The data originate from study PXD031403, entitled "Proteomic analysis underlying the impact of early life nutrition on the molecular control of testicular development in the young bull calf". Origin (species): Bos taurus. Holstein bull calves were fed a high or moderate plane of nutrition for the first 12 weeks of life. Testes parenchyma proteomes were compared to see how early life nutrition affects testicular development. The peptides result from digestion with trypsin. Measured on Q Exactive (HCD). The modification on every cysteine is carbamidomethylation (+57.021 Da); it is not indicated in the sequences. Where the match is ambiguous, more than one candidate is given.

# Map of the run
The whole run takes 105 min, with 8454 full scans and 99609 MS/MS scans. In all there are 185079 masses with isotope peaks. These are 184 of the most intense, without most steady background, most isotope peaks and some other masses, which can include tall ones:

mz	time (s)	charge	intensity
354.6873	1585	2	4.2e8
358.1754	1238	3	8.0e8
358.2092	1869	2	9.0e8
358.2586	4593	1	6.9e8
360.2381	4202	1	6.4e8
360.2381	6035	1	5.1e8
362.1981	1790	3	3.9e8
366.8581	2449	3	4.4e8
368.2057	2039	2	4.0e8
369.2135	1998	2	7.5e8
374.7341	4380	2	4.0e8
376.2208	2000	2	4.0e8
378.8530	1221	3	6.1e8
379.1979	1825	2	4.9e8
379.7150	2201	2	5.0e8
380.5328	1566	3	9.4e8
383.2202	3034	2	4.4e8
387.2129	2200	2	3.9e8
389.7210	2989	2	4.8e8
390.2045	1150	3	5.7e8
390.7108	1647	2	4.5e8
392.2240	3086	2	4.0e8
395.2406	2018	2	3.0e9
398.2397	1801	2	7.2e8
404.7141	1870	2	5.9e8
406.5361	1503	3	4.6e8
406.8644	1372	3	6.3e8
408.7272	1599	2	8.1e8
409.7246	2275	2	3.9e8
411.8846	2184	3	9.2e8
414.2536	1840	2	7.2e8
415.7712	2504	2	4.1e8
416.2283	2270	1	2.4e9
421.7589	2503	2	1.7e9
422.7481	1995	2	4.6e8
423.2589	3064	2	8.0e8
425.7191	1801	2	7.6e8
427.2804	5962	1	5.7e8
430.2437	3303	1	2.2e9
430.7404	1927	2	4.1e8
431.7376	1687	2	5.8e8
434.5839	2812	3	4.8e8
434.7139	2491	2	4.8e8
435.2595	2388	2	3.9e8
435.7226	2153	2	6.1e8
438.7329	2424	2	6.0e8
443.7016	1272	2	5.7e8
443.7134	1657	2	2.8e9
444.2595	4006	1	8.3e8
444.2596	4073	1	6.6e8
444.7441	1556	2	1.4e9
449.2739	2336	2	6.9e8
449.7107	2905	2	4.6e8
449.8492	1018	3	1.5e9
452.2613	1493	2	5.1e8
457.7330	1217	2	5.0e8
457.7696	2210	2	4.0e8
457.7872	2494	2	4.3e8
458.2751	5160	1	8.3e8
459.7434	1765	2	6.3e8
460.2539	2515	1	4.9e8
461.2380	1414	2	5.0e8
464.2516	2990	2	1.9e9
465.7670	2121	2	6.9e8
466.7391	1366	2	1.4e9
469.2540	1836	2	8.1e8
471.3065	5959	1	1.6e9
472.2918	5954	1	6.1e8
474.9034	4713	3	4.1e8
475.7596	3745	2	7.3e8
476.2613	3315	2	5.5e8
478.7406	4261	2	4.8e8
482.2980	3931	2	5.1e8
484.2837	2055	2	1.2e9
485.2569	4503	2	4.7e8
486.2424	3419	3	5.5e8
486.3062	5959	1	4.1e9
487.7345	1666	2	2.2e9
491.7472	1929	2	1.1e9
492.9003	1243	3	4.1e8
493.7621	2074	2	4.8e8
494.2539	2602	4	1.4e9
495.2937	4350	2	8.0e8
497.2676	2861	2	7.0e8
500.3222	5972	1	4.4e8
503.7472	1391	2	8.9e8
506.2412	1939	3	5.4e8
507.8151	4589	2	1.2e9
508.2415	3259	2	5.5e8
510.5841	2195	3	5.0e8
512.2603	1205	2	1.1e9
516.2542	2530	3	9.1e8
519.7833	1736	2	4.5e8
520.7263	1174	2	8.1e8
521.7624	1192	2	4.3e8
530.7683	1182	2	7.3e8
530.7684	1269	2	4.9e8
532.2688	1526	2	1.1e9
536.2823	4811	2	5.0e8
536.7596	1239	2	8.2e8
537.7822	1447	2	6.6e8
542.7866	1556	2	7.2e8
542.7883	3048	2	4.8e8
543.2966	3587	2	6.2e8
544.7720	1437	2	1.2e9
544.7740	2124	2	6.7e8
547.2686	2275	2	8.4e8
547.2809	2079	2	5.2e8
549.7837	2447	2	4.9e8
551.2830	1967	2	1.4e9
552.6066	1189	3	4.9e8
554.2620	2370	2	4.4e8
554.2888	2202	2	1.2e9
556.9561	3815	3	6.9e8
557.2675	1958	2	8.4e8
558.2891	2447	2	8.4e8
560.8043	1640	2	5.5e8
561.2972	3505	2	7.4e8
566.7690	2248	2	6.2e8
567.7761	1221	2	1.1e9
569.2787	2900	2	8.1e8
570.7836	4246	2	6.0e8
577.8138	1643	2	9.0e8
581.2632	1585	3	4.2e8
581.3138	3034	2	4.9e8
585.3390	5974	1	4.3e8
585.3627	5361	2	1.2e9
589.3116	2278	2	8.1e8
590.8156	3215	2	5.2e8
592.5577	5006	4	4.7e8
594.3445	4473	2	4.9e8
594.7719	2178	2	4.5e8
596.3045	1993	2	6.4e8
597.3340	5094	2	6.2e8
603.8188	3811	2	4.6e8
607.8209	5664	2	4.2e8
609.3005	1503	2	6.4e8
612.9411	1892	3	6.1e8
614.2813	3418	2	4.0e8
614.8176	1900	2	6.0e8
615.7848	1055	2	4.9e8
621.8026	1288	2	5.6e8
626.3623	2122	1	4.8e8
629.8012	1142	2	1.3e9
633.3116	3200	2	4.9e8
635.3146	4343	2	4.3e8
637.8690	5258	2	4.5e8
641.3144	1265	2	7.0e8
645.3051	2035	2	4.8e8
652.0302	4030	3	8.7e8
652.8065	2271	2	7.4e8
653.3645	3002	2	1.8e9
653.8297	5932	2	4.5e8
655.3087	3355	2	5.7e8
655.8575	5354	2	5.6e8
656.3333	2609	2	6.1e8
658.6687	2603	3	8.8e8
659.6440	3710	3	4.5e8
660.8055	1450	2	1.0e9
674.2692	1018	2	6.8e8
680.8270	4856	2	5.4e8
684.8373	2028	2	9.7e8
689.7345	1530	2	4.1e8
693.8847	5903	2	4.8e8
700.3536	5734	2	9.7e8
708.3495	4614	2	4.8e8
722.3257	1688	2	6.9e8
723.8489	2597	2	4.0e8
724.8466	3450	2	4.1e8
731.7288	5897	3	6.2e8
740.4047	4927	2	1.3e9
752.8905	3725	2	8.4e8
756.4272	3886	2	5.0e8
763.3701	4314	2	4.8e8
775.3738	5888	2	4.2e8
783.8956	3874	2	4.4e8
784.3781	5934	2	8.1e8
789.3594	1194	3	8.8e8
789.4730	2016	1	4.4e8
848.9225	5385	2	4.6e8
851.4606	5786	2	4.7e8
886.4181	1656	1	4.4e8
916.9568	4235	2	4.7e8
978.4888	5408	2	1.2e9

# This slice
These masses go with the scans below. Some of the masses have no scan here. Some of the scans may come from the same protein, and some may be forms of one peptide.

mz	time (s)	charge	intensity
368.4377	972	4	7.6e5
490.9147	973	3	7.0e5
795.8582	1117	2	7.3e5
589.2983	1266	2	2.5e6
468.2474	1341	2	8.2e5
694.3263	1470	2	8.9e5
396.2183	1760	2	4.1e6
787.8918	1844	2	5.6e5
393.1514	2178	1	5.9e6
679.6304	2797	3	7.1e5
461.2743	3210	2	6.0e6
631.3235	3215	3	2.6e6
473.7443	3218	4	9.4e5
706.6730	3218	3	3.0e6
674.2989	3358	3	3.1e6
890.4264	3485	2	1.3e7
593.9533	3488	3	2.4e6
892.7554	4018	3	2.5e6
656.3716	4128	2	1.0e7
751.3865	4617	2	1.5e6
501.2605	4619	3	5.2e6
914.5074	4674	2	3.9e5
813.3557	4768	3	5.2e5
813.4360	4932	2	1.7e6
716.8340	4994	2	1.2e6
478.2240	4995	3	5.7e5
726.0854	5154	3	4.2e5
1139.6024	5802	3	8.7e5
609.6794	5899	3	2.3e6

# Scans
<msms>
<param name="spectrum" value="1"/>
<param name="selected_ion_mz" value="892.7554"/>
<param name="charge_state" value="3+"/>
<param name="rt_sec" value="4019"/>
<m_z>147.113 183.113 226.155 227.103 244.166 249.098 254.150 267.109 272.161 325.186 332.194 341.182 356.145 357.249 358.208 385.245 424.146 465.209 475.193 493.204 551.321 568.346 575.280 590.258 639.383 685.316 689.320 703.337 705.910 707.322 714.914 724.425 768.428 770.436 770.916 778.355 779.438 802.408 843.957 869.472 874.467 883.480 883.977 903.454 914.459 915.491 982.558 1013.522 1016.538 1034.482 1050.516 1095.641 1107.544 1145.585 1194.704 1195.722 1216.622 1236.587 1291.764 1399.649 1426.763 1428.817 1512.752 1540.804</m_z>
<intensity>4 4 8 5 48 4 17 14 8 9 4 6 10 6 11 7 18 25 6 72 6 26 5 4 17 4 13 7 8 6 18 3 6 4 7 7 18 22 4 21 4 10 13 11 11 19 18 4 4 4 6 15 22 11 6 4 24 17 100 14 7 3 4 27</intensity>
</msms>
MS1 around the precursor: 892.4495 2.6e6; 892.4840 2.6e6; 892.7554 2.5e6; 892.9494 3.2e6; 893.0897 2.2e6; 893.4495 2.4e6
What each peak is: 147.113 y1 | 689.320 y6-H2O | 707.322 y6 | 778.355 y7 | 1034.482 y9 | 1050.516 b10-H2O | 1236.587 b12-H2O
Possible sequences:
1) AIPETEDLQASVSETAQQASEEQSK (confidence 0.60)
Probable co-eluting peptide: VTALYEGFTVQNEANK (2+), giving 272.161 b3 | 332.194 y3 | 385.245 b4 | 575.280 y5 | 703.337 y6 | 802.408 y7 | 903.454 y8 | 1107.544 y10 | 1399.649 y12

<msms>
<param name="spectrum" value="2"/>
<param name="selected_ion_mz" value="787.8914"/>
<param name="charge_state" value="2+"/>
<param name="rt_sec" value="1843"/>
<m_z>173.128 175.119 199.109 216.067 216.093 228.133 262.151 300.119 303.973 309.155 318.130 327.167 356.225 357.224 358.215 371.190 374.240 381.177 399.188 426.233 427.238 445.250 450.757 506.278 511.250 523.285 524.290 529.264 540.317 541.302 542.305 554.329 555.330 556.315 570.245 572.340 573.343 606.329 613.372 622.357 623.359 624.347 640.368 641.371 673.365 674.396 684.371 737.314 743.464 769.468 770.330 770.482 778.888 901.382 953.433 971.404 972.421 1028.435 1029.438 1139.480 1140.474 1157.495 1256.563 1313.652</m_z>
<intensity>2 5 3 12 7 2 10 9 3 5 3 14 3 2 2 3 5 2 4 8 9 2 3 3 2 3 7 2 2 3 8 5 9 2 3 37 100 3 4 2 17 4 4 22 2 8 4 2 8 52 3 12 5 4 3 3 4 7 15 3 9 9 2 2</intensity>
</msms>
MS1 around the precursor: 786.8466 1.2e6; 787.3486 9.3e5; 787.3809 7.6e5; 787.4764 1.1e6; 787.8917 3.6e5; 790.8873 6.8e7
What each peak is: 175.119 y1 | 262.151 y2 | 399.188 b8-NH3 2+ | 556.315 b6 | 778.888 parent-H2O 2+ | 1313.652 b12
Possible sequences:
1) ARVSAAEEELQESR (confidence 0.55)

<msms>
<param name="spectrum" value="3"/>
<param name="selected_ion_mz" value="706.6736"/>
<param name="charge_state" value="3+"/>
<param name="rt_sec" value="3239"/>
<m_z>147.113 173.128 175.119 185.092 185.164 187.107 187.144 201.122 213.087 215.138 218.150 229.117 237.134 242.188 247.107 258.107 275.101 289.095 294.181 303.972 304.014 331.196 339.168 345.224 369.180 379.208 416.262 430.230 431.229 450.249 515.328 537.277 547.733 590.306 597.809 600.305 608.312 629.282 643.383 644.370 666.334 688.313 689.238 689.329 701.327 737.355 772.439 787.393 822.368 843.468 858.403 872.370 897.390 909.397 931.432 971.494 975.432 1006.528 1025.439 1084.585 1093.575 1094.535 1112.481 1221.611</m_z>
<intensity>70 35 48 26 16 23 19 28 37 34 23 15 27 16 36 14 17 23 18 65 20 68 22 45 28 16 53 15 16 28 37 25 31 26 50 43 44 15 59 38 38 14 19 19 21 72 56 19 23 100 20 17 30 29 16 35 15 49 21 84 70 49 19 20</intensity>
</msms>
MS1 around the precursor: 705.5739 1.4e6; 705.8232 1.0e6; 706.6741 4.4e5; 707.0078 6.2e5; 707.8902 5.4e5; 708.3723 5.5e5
What each peak is: 175.119 y1 | 201.122 EV-CO internal | 229.117 EV internal | 237.134 b2 | 258.107 QE internal | 289.095 CQ internal | 345.224 y3 | 369.180 b8 2+ | 379.208 b4 | 416.262 y4 | 450.249 b5 | 515.328 y5 | 537.277 b6 | 547.733 b11-H2O 2+ | 590.306 b7-H2O | 608.312 b7 | 644.370 y6 | 737.355 b8 | 772.439 y7 | 843.468 y8 | 897.390 b9 | 1006.528 y9 | 1025.439 b10 | 1093.575 y10 | 1112.481 b11 | 1221.611 y11
Possible sequences:
1) HVAAASAECQSYAQEVAGLR (confidence 0.99)

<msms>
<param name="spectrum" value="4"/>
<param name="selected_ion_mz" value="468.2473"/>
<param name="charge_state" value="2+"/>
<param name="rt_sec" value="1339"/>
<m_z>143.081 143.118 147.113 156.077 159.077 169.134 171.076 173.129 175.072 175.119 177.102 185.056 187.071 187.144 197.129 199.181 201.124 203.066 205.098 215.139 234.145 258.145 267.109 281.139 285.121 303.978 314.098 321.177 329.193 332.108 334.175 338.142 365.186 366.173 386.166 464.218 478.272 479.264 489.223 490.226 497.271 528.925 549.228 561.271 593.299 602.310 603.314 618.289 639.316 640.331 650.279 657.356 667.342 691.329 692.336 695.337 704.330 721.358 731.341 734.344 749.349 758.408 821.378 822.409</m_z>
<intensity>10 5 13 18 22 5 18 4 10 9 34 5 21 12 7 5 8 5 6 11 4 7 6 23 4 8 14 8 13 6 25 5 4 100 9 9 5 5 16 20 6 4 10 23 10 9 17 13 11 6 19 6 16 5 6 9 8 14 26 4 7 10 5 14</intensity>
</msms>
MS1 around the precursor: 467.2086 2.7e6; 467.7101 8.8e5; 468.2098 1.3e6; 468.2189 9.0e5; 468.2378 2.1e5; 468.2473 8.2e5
What each peak is: 147.113 y1 | 187.144 a2 | 197.129 b2-H2O | 201.124 y2-NH3 | 215.139 b2 | 365.186 y3 | 478.272 y4 | 593.299 y5 | 657.356 y6-CH4SO | 704.330 y6-NH3 | 721.358 y6 | 758.408 y7-CH4SO | 822.409 y7
Possible sequences:
1) ITQDLM(ox)AK (confidence 0.90)

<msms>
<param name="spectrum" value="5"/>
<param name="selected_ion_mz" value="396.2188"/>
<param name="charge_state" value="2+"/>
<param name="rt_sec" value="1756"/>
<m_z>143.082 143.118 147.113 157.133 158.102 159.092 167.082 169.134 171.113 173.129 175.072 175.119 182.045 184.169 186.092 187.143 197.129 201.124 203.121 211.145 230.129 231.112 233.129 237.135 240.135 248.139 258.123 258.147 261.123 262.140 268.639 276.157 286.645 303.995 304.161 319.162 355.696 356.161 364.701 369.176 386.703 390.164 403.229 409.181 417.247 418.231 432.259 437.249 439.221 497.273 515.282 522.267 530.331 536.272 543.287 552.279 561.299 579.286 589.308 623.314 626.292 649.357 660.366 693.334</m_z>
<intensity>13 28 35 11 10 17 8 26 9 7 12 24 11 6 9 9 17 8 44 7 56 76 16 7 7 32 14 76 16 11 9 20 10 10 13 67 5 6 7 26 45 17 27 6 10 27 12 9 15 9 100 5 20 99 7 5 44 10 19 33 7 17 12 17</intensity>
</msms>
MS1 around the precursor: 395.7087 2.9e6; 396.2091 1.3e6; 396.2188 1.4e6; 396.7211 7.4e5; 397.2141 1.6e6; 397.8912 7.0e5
What each peak is: 143.082 b2 | 147.113 y1 | 258.147 y2-H2O | 268.639 y4 2+ | 276.157 y2 | 390.164 PYE internal | 439.221 y3 | 536.272 y4 | 649.357 y5
Possible sequences:
1) AAIPYEK (confidence 0.99)

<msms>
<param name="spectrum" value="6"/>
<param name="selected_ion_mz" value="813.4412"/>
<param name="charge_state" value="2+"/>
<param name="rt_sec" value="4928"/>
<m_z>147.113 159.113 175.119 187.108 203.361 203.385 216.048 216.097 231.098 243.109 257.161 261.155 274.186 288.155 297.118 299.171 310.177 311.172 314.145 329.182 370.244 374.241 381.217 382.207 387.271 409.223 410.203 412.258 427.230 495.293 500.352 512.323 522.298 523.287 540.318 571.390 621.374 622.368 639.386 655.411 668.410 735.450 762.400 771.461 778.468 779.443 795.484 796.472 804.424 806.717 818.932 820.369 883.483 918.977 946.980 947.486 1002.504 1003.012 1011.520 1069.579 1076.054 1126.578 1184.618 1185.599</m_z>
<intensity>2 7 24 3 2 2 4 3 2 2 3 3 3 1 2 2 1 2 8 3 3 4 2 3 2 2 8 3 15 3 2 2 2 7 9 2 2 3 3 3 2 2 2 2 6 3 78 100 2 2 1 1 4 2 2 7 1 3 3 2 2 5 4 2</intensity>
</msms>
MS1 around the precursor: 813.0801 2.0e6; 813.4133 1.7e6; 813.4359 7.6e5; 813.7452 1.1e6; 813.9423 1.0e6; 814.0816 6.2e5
What each peak is: 147.113 y1 | 216.097 b2 | 261.155 y2 | 311.172 b3-H2O | 329.182 b3 | 374.241 y3 | 655.411 y6 | 804.424 parent-H2O 2+ | 1069.579 y9
Possible sequences:
1) QSLIDWNNPAIINK (confidence 0.90)

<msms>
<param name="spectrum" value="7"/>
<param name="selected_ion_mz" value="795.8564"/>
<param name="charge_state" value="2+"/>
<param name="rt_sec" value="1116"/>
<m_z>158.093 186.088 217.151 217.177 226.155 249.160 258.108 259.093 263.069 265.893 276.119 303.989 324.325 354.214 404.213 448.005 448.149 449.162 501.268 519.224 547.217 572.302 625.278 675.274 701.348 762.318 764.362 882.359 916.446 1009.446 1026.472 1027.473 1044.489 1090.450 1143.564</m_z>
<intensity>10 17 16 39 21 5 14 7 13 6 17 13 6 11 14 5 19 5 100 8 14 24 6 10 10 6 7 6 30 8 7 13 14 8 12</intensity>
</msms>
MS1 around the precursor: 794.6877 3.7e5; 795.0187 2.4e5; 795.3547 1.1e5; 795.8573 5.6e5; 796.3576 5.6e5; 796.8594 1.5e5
What each peak is: 158.093 a2 | 186.088 b2 | 226.155 PK internal | 258.108 y2-H2O | 259.093 y2-NH3 | 263.069 DM(ox) internal | 276.119 y2 | 354.214 PKQ internal | 404.213 y3 | 448.149 b4 | 501.268 y4 | 519.224 a5 | 547.217 b5 | 572.302 y5 | 675.274 b6 | 701.348 y6 | 762.318 b7 | 916.446 y8 | 1026.472 y9-H2O | 1027.473 y9-NH3 | 1044.489 y9 | 1090.450 b10 | 1143.564 y10
Possible sequences:
1) NADM(ox)VQSQEAPKQE (confidence 0.99)

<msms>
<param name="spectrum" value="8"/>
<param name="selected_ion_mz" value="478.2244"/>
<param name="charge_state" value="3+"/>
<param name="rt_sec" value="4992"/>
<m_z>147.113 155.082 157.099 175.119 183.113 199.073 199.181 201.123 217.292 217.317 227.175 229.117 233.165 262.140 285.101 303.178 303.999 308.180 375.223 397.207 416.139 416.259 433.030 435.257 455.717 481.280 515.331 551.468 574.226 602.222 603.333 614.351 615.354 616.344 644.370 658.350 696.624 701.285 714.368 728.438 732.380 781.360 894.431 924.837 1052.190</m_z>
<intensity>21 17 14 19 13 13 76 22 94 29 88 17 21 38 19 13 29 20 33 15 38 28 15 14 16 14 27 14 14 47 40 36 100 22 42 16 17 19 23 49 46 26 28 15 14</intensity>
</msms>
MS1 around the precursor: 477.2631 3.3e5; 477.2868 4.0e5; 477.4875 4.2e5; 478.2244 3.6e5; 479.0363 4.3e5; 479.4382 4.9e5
What each peak is: 147.113 y1 | 262.140 y2 | 285.101 b2 | 375.223 y3 | 416.139 b3 | 574.226 a4 | 602.222 b4 | 603.333 y5 | 701.285 b5 | 714.368 y6-H2O | 732.380 y6
Possible sequences:
1) M(ox)HMWVEDILDK (confidence 0.95)

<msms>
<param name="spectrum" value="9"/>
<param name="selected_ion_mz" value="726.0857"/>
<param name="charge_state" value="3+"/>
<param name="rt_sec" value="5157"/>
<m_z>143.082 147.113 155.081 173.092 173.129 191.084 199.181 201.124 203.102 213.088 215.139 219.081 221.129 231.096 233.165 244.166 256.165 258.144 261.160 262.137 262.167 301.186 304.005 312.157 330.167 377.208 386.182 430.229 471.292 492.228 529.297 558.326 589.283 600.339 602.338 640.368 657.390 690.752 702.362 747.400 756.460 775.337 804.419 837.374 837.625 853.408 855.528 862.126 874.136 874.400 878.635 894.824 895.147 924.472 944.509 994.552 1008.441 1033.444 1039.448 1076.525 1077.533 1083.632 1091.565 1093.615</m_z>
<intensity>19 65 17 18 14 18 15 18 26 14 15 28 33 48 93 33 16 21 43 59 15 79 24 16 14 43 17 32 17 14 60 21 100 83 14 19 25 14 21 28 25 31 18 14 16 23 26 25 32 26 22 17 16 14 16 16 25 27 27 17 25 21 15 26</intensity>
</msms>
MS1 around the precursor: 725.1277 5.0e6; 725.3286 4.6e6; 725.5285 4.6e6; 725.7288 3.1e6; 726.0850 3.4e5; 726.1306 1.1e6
What each peak is: 143.082 b2 | 147.113 y1 | 201.124 y2-NH3 | 256.165 b3 | 258.144 y3-NH3 | 471.292 y5 | 558.326 y6 | 640.368 b7 | 657.390 y7 | 756.460 y8 | 855.528 y9 | 994.552 b10 | 1083.632 y11 | 1093.615 b11
Possible sequences:
1) AAILEAAPKEVPMVVVSPVGAK (confidence 0.99)

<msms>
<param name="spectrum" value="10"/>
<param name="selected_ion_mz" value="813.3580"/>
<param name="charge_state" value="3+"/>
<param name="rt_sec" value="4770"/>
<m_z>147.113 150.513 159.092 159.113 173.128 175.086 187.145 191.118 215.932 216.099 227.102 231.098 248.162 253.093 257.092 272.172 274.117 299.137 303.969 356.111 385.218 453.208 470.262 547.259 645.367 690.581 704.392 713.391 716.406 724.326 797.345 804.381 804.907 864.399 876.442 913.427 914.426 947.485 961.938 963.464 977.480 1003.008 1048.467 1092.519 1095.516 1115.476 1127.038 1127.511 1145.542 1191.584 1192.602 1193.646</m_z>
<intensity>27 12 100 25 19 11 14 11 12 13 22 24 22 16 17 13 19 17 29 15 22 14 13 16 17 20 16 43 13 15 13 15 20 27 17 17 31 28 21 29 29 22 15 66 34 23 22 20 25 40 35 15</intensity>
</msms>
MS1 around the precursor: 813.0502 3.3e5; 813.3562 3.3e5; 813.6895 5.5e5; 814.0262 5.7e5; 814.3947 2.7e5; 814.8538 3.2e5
What each peak is: 147.113 y1 | 159.092 imm W | 248.162 y2 | 274.117 b2 | 385.218 y3 | 645.367 y5 | 716.406 y6 | 876.442 y7 | 977.480 y8 | 1092.519 y9 | 1191.584 y10
Possible sequences:
1) WSDQEDDEELVDTCAFLHTK (confidence 0.90)

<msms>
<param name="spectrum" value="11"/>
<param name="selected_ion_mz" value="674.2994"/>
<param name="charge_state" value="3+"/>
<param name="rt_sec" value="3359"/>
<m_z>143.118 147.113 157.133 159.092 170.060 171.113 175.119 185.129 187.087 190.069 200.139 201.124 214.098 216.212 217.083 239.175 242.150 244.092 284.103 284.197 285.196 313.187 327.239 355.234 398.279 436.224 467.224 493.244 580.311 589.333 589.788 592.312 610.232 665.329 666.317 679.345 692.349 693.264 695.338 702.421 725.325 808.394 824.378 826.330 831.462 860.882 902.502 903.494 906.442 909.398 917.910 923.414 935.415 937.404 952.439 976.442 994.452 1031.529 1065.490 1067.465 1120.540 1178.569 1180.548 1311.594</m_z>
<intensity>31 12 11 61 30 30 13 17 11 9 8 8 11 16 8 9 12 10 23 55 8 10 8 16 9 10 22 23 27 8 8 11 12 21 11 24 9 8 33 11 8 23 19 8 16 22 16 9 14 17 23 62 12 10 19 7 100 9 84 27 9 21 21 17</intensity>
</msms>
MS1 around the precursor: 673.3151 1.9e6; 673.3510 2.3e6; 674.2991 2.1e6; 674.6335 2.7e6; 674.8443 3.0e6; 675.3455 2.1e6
What each peak is: 159.092 imm W | 175.119 y1 | 284.103 b2-NH3 | 467.224 y3 | 580.311 y4 | 695.338 y5 | 824.378 y6 | 860.882 y14 2+ | 909.398 y15-NH3 2+ | 917.910 y15 2+ | 935.415 y7-NH3 | 937.404 b8-NH3 | 952.439 y7 | 1067.465 y8 | 1180.548 y9 | 1311.594 y10
Possible sequences:
1) WNGNTHMIDQEDLYER (confidence 0.99)
Probable co-eluting peptide: GILAADESVGSMAK (2+), giving 147.113 y1 | 171.113 b2 | 284.197 b3 | 355.234 b4 | 436.224 y4 | 493.244 y5 | 592.312 y6 | 679.345 y7 | 923.414 y9 | 994.452 y10 | 1065.490 y11 | 1178.569 y12

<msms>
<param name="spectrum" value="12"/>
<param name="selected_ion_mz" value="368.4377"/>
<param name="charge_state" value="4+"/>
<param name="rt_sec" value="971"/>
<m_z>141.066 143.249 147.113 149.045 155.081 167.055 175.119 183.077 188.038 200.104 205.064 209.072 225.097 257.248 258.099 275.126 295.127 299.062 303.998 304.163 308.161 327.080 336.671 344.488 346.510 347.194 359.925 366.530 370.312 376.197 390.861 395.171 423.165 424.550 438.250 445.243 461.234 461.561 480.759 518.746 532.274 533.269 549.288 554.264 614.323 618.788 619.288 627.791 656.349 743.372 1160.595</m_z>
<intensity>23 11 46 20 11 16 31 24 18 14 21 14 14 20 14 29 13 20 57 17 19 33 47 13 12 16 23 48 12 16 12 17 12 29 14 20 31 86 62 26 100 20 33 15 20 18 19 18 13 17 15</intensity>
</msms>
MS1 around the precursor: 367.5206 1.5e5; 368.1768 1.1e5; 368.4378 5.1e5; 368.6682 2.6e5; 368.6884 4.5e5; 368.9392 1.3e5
What each peak is: 147.113 y1 | 183.077 b2-NH3 | 200.104 b2 | 336.671 y6-NH3 2+ | 347.194 y3 | 366.530 y10 3+ | 424.550 y12 3+ | 445.243 y8 2+ | 461.234 b9-NH3 2+ | 480.759 y9 2+ | 549.288 y10 2+ | 554.264 b11-NH3 2+
Possible sequences:
1) AQSSHASLRADAEK (confidence 0.90)

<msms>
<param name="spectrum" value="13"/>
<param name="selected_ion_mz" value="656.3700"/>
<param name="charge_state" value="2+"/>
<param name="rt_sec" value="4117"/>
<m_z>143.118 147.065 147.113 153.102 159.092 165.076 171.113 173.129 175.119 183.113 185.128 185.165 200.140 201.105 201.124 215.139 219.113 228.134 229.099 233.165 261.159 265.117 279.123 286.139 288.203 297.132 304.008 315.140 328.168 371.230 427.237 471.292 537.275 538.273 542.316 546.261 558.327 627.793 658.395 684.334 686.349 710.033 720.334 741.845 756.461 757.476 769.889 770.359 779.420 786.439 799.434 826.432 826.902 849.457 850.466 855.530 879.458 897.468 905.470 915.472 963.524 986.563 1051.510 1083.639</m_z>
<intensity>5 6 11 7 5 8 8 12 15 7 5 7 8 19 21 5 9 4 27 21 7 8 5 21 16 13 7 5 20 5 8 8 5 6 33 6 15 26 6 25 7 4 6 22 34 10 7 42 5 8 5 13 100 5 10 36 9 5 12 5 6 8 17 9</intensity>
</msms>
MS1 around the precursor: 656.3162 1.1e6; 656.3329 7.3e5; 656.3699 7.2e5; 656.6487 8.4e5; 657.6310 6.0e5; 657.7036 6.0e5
Against scan 9, this peptide measures about 864.51 Da lighter. The peaks in common include scan 9's y1, y5, y6, y8 and y9.
What each peak is: 147.113 y1 | 200.140 y2-H2O | 201.124 a2 | 228.134 VGA internal | 328.168 VPM internal | 427.237 VPMV internal | 471.292 y5 | 538.273 b5-H2O | 542.316 y11 2+ | 558.327 y6 | 756.461 y8 | 855.530 y9 | 986.563 y10
Possible sequences:
1) EVPMVVVSPVGAK (confidence 0.99)

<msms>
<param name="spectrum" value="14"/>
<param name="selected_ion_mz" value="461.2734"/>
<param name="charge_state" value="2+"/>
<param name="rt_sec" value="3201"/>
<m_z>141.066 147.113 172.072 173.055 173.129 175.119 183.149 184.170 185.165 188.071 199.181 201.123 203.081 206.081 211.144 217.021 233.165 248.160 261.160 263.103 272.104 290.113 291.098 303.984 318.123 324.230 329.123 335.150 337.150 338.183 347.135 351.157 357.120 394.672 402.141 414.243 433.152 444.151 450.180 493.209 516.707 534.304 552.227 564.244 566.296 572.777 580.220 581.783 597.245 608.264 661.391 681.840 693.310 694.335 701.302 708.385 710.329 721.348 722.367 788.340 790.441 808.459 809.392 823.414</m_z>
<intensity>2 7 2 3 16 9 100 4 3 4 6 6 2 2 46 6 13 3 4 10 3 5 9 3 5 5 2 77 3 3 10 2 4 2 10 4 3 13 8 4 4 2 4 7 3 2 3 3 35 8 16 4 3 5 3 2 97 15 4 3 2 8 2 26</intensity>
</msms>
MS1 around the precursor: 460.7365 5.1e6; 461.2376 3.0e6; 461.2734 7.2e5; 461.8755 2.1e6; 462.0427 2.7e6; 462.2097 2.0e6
What each peak is: 147.113 y1 | 233.165 a2 | 248.160 y2 | 261.160 b2 | 661.391 y7 | 790.441 y8-H2O | 808.459 y8
Possible sequences:
1) IFSAAALTK (confidence 0.90)

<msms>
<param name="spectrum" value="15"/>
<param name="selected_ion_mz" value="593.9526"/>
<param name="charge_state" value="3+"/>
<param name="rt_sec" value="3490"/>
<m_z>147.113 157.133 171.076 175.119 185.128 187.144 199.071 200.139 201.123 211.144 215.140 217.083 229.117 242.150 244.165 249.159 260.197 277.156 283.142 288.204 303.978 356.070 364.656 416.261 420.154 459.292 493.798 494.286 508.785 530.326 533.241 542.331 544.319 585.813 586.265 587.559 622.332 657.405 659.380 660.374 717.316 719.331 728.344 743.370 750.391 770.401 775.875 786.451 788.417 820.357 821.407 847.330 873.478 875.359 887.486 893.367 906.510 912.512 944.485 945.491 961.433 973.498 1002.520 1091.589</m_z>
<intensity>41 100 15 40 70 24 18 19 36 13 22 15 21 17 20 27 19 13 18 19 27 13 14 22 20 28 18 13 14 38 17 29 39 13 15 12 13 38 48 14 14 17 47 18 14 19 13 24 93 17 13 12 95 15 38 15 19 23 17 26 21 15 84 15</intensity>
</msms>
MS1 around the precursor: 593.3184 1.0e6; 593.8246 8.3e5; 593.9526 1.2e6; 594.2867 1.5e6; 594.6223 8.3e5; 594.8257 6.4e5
What each peak is: 147.113 y1 | 242.150 ALG internal | 260.197 y2 | 420.154 b4 | 459.292 y4 | 530.326 y5 | 533.241 b5 | 659.380 y6 | 770.401 y7-H2O | 788.417 y7 | 875.359 b9-H2O | 887.486 y8 | 893.367 b9
Possible sequences:
1) CTSALGSSEVEEAAQLK (confidence 0.99)

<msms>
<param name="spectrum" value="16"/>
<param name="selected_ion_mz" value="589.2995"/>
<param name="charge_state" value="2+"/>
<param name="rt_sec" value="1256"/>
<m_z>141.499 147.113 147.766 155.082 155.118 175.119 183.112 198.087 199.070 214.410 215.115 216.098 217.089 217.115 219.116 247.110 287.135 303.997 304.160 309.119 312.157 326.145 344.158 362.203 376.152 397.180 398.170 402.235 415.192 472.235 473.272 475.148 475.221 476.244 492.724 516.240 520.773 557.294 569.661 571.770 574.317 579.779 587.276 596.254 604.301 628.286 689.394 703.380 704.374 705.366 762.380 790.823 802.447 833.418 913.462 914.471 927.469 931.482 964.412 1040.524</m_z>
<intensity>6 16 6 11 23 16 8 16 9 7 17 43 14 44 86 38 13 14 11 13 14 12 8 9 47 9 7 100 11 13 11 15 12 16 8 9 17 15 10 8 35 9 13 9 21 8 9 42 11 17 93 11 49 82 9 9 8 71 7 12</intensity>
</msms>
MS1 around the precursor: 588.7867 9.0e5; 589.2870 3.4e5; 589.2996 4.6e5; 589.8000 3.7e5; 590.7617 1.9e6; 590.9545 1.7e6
What each peak is: 147.113 y1 | 183.112 b2-CH4SO | 217.115 y2-NH3 | 219.116 a2 | 247.110 b2 | 312.157 b3-CH4SO | 362.203 y3 | 376.152 b3 | 475.221 b4 | 476.244 y4 | 557.294 parent-CH4SO 2+ | 587.276 y5-NH3 | 604.301 y5 | 703.380 y6 | 802.447 y7 | 913.462 y8-H2O | 914.471 y8-H2O iso1 | 931.482 y8
Possible sequences:
1) M(ox)VEVVQNQSK (confidence 0.99)

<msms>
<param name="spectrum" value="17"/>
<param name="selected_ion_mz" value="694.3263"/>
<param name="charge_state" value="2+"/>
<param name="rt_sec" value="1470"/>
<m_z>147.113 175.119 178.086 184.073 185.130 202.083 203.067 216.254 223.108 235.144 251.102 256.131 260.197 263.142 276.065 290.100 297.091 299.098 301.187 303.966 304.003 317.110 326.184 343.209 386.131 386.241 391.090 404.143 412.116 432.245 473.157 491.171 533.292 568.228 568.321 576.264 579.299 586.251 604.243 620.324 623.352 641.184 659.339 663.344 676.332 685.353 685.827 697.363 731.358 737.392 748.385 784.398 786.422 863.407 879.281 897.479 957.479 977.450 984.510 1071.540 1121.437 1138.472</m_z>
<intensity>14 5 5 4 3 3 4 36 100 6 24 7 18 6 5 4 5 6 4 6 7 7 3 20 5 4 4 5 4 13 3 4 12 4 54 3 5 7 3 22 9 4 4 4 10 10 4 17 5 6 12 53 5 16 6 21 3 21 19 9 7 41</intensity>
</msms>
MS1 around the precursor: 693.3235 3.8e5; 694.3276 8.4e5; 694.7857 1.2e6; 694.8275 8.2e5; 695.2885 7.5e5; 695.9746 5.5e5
What each peak is: 175.119 y1 | 184.073 b3-H2O | 202.083 b3 | 290.100 SDS internal | 299.098 b4-H2O | 317.110 b4 | 326.184 y3-NH3 | 343.209 y3 | 386.131 b5-H2O | 404.143 b5 | 491.171 b6 | 568.321 y5 | 586.251 b7-H2O | 697.363 y6 | 784.398 y7 | 897.479 y8 | 984.510 y9 | 1071.540 y10
Possible sequences:
1) GGSDSSLSEPQPAR (confidence 0.99)

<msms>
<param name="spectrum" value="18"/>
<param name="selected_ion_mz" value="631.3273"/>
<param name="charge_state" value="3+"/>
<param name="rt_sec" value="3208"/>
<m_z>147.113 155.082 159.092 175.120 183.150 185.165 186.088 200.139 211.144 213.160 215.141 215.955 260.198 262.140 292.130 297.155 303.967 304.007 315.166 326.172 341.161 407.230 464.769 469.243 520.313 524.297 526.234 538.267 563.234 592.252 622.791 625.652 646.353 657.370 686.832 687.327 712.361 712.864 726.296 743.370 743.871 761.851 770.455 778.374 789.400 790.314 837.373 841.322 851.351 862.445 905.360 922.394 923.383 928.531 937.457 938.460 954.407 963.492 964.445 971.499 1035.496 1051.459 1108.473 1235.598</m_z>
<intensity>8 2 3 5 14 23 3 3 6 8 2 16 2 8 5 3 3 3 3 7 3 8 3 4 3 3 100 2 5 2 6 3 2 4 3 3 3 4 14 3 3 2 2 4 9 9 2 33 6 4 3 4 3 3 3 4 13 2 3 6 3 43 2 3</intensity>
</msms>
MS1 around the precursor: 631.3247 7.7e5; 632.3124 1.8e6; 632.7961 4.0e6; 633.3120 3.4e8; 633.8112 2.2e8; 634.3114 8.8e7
What each peak is: 147.113 y1 | 297.155 b3-H2O | 315.166 b3 | 407.230 y3 | 464.769 y8 2+ | 469.243 b5 | 520.313 y4 | 625.652 parent-NH3 3+ | 657.370 y5 | 686.832 b14 2+ | 712.361 y13 2+ | 712.864 y13 2+ iso1 | 743.370 b15 2+ | 743.871 b15 2+ iso1 | 770.455 y6 | 778.374 b8 | 789.400 y15 2+ | 928.531 y8 | 964.445 b10 | 1235.598 b13
Possible sequences:
1) KGEPGPPDAN(deam)GTLHLPYK (confidence 0.85)

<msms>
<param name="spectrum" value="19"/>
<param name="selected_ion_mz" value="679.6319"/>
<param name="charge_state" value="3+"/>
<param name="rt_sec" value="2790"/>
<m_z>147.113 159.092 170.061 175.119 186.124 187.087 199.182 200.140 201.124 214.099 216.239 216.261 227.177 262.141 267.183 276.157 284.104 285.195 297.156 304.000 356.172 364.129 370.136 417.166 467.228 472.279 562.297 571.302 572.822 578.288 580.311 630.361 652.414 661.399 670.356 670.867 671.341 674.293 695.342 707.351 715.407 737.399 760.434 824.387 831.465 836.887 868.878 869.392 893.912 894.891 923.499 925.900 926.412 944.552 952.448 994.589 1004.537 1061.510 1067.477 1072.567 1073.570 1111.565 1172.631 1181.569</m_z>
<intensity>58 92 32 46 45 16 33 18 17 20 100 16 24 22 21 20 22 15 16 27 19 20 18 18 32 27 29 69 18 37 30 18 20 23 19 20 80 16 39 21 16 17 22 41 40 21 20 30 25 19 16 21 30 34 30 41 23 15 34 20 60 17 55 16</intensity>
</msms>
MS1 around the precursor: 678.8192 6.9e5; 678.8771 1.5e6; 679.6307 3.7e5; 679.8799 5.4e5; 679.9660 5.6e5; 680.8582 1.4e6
Compared with scan 11, this peptide measures about 16.00 Da heavier. Shared peaks include scan 11's y1, y3, y4, y5, y6, y7 and y8. Moved by the same mass, divided by the ion's charge: that scan's y14 2+ to 868.878, y15 2+ to 925.900.
What each peak is: 159.092 imm W | 175.119 y1 | 284.104 b2-NH3 | 467.228 y3 | 562.297 y4-H2O | 580.311 y4 | 695.342 y5 | 824.387 y6 | 836.887 y14-CH4SO 2+ | 868.878 y14 2+ | 893.912 y15-CH4SO 2+ | 925.900 y15 2+ | 952.448 y7 | 1067.477 y8
Possible sequences:
1) WNGNTHM(ox)IDQEDLYER (confidence 0.99)

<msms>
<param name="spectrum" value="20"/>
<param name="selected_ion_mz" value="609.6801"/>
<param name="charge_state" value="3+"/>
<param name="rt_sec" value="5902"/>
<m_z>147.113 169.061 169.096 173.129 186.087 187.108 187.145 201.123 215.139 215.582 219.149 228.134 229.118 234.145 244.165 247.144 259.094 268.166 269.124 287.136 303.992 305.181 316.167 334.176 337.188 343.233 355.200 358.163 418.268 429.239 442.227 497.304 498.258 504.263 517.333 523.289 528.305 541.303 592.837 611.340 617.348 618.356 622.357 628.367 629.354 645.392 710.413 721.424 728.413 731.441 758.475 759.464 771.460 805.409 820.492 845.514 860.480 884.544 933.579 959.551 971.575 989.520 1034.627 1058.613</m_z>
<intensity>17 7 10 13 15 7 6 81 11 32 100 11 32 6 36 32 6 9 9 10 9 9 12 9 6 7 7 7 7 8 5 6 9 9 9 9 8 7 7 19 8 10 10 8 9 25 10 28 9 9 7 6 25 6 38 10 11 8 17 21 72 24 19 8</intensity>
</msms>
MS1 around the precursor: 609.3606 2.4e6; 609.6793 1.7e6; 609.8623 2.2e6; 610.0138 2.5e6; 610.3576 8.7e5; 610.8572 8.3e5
What each peak is: 147.113 y1 | 201.123 a2 | 229.118 b2 | 234.145 y2 | 268.166 PAV internal | 305.181 y3 | 355.200 PAVS internal | 418.268 y4 | 442.227 PAVSS internal | 517.333 y5 | 628.367 y6-NH3 | 645.392 y6 | 758.475 y7 | 845.514 y8 | 959.551 y9 | 1058.613 y10
Possible sequences:
1) VEPAVSSVVNSIQVLASK (confidence 0.99)
Probable co-eluting peptide: FVSISDLLVPK (2+), giving 244.165 y2 | 247.144 b2 | 334.176 b3 | 343.233 y3 | 771.460 y7 | 884.544 y8 | 971.575 y9

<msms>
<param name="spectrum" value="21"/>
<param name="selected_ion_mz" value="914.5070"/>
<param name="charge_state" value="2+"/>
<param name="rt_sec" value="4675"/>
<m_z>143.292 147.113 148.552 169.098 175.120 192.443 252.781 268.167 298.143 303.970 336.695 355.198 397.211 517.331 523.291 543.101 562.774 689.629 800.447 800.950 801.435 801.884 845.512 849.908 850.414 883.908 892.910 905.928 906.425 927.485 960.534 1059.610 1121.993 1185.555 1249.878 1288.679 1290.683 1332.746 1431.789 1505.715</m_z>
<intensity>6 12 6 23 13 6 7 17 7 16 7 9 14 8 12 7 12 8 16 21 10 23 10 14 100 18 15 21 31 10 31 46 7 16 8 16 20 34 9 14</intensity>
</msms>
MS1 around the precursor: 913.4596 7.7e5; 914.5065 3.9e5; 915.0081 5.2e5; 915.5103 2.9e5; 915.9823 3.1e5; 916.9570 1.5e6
Relative to scan 20, this peptide measures about 0.98 Da heavier. The peaks in common include scan 20's y1, y5 and y8. Moved by the same mass: that scan's y9 to 960.534, y10 to 1059.610.
What each peak is: 147.113 y1 | 268.167 PAV internal | 355.198 PAVS internal | 397.211 b4 | 517.331 y5 | 800.447 y16 2+ | 800.950 y16 2+ iso1 | 845.512 y8 | 960.534 y9 | 1059.610 y10 | 1332.746 y13 | 1431.789 y14
Possible sequences:
1) VEPAVSSVVN(deam)SIQVLASK (confidence 0.85)

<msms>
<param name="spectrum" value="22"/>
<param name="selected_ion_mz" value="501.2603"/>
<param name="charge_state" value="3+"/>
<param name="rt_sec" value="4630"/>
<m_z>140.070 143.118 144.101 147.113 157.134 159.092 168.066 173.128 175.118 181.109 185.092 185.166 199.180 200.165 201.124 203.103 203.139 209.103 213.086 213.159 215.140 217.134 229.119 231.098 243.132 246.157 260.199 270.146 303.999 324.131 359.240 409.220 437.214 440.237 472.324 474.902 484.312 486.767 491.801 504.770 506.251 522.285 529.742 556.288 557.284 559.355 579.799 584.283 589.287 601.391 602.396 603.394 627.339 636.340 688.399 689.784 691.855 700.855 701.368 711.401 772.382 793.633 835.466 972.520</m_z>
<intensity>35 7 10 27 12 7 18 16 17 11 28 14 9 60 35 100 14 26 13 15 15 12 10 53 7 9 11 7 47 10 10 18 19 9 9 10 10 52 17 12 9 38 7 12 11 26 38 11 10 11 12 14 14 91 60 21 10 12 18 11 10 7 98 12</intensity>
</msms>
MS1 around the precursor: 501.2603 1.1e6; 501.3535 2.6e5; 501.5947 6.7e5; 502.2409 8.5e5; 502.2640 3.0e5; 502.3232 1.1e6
What each peak is: 173.128 SL-CO internal | 175.118 y1 | 181.109 AH-CO internal | 201.124 SL internal | 203.103 a2 | 209.103 AH internal | 213.086 b2-H2O | 215.140 EL-CO internal | 229.119 LD internal | 231.098 b2 | 243.132 EL internal | 246.157 y2 | 324.131 DAH internal | 359.240 y3 | 437.214 LDAH internal | 472.324 y4 | 486.767 y8 2+ | 522.285 y9 2+ | 559.355 y5 | 579.799 y10 2+ | 627.339 y11-H2O 2+ | 636.340 y11 2+ | 688.399 y6 | 691.855 y12-H2O 2+ | 700.855 y12 2+ | 835.466 y7 | 972.520 y8
Possible sequences:
1) TELDAHFESLLAR (confidence 0.99)

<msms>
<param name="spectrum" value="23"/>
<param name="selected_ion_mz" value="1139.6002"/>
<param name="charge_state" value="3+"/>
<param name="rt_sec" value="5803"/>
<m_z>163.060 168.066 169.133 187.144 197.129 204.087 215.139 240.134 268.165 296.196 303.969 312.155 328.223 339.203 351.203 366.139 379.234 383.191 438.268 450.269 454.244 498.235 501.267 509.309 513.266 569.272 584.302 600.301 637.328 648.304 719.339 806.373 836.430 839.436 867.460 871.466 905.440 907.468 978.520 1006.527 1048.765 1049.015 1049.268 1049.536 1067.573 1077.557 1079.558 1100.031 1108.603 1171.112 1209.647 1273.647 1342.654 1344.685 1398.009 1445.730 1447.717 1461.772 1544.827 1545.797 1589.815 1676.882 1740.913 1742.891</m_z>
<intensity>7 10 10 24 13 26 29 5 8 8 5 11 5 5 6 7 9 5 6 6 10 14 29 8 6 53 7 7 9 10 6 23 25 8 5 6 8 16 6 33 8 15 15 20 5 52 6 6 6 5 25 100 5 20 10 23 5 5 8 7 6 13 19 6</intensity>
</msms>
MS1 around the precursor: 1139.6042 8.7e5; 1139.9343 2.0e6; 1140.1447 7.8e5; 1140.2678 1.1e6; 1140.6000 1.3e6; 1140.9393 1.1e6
What each peak is: 169.133 PV-CO internal | 197.129 PV internal | 240.134 APA internal | 268.165 PAV internal | 296.196 PVV internal | 312.155 b3 | 339.203 APAV internal | 438.268 PAVAV internal | 454.244 PVWA internal | 498.235 b4 | 501.267 y4 | 509.309 PAVAVA internal | 513.266 PTSVQ internal | 569.272 b5 | 584.302 y5-CH4SO | 600.301 PTSVQS internal | 637.328 y12 2+ | 648.304 y5 | 719.339 y6 | 806.373 y7 | 836.430 b8 | 905.440 y8 | 907.468 b9 | 978.520 y19 2+ | 1006.527 b10 | 1209.647 y12-CH4SO | 1273.647 y12 | 1344.685 y13 | 1445.730 y14 | 1461.772 b15 | 1589.815 b16 | 1676.882 b17 | 1740.913 y17
Possible sequences:
1) DPVWAPAVAVAPTSVQSPVVTAPVATVSAM(ox)PQEK (confidence 0.99)

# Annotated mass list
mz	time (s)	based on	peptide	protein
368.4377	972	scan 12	AQSSHASLRADAEK	RRBP1
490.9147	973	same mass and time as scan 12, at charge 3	AQSSHASLRADAEK	RRBP1
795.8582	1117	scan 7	NADM(ox)VQSQEAPKQE	RRBP1
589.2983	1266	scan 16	M(ox)VEVVQNQSK	RRBP1
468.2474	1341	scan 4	ITQDLM(ox)AK	SFSWAP
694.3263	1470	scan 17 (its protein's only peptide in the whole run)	GGSDSSLSEPQPAR	SYNE1 (rests on one peptide)
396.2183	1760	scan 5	AAIPYEK	CD302
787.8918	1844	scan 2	ARVSAAEEELQESR (uncertain)	RRBP1, if the peptide is right
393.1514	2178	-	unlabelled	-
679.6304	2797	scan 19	WNGNTHM(ox)IDQEDLYER	PCYOX1
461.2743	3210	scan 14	IFSAAALTK	PCYOX1
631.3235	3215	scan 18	KGEPGPPDAN(deam)GTLHLPYK	RRBP1
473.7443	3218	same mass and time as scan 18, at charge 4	KGEPGPPDAN(deam)GTLHLPYK	RRBP1
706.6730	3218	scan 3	HVAAASAECQSYAQEVAGLR	RRBP1
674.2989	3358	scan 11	WNGNTHMIDQEDLYER	PCYOX1
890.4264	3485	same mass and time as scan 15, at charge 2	CTSALGSSEVEEAAQLK	RRBP1
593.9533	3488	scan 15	CTSALGSSEVEEAAQLK	RRBP1
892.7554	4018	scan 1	AIPETEDLQASVSETAQQASEEQSK (uncertain)	ZFAND6, if the peptide is right
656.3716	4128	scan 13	EVPMVVVSPVGAK	RRBP1
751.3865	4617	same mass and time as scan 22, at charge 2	TELDAHFESLLAR	SH3GLB2
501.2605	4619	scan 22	TELDAHFESLLAR	SH3GLB2
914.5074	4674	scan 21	VEPAVSSVVN(deam)SIQVLASK	RRBP1
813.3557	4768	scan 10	WSDQEDDEELVDTCAFLHTK	CD302
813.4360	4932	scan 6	QSLIDWNNPAIINK	ECPAS
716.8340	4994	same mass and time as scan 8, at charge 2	M(ox)HMWVEDILDK	PCYOX1
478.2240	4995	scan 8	M(ox)HMWVEDILDK	PCYOX1
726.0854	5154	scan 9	AAILEAAPKEVPMVVVSPVGAK	RRBP1
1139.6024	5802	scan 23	DPVWAPAVAVAPTSVQSPVVTAPVATVSAM(ox)PQEK	RRBP1
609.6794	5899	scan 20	VEPAVSSVVNSIQVLASK	RRBP1

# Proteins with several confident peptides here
- Scans 3, 7, 9, 12, 13, 15, 16, 18, 20, 21 and 23: 10 peptides of Ribosome binding protein 1 (RRBP1, F1MDC1). These scans cover residues 98-131, 149-188, 611-620, 761-774, 786-803, 1046-1059, 1357-1376 and 1476-1492 of its 1551 residues. Scan 2 may belong here too.
- Scans 5 and 10: 2 peptides of CD302 antigen (CD302, A8WH74). These scans cover residues 115-134 and 155-161 of its 232 residues.
- Scans 8, 11, 14 and 19: 3 peptides of Prenylcysteine oxidase 1 (PCYOX1, F1N2K1). These scans cover residues 155-165, 410-418 and 488-503 of its 508 residues.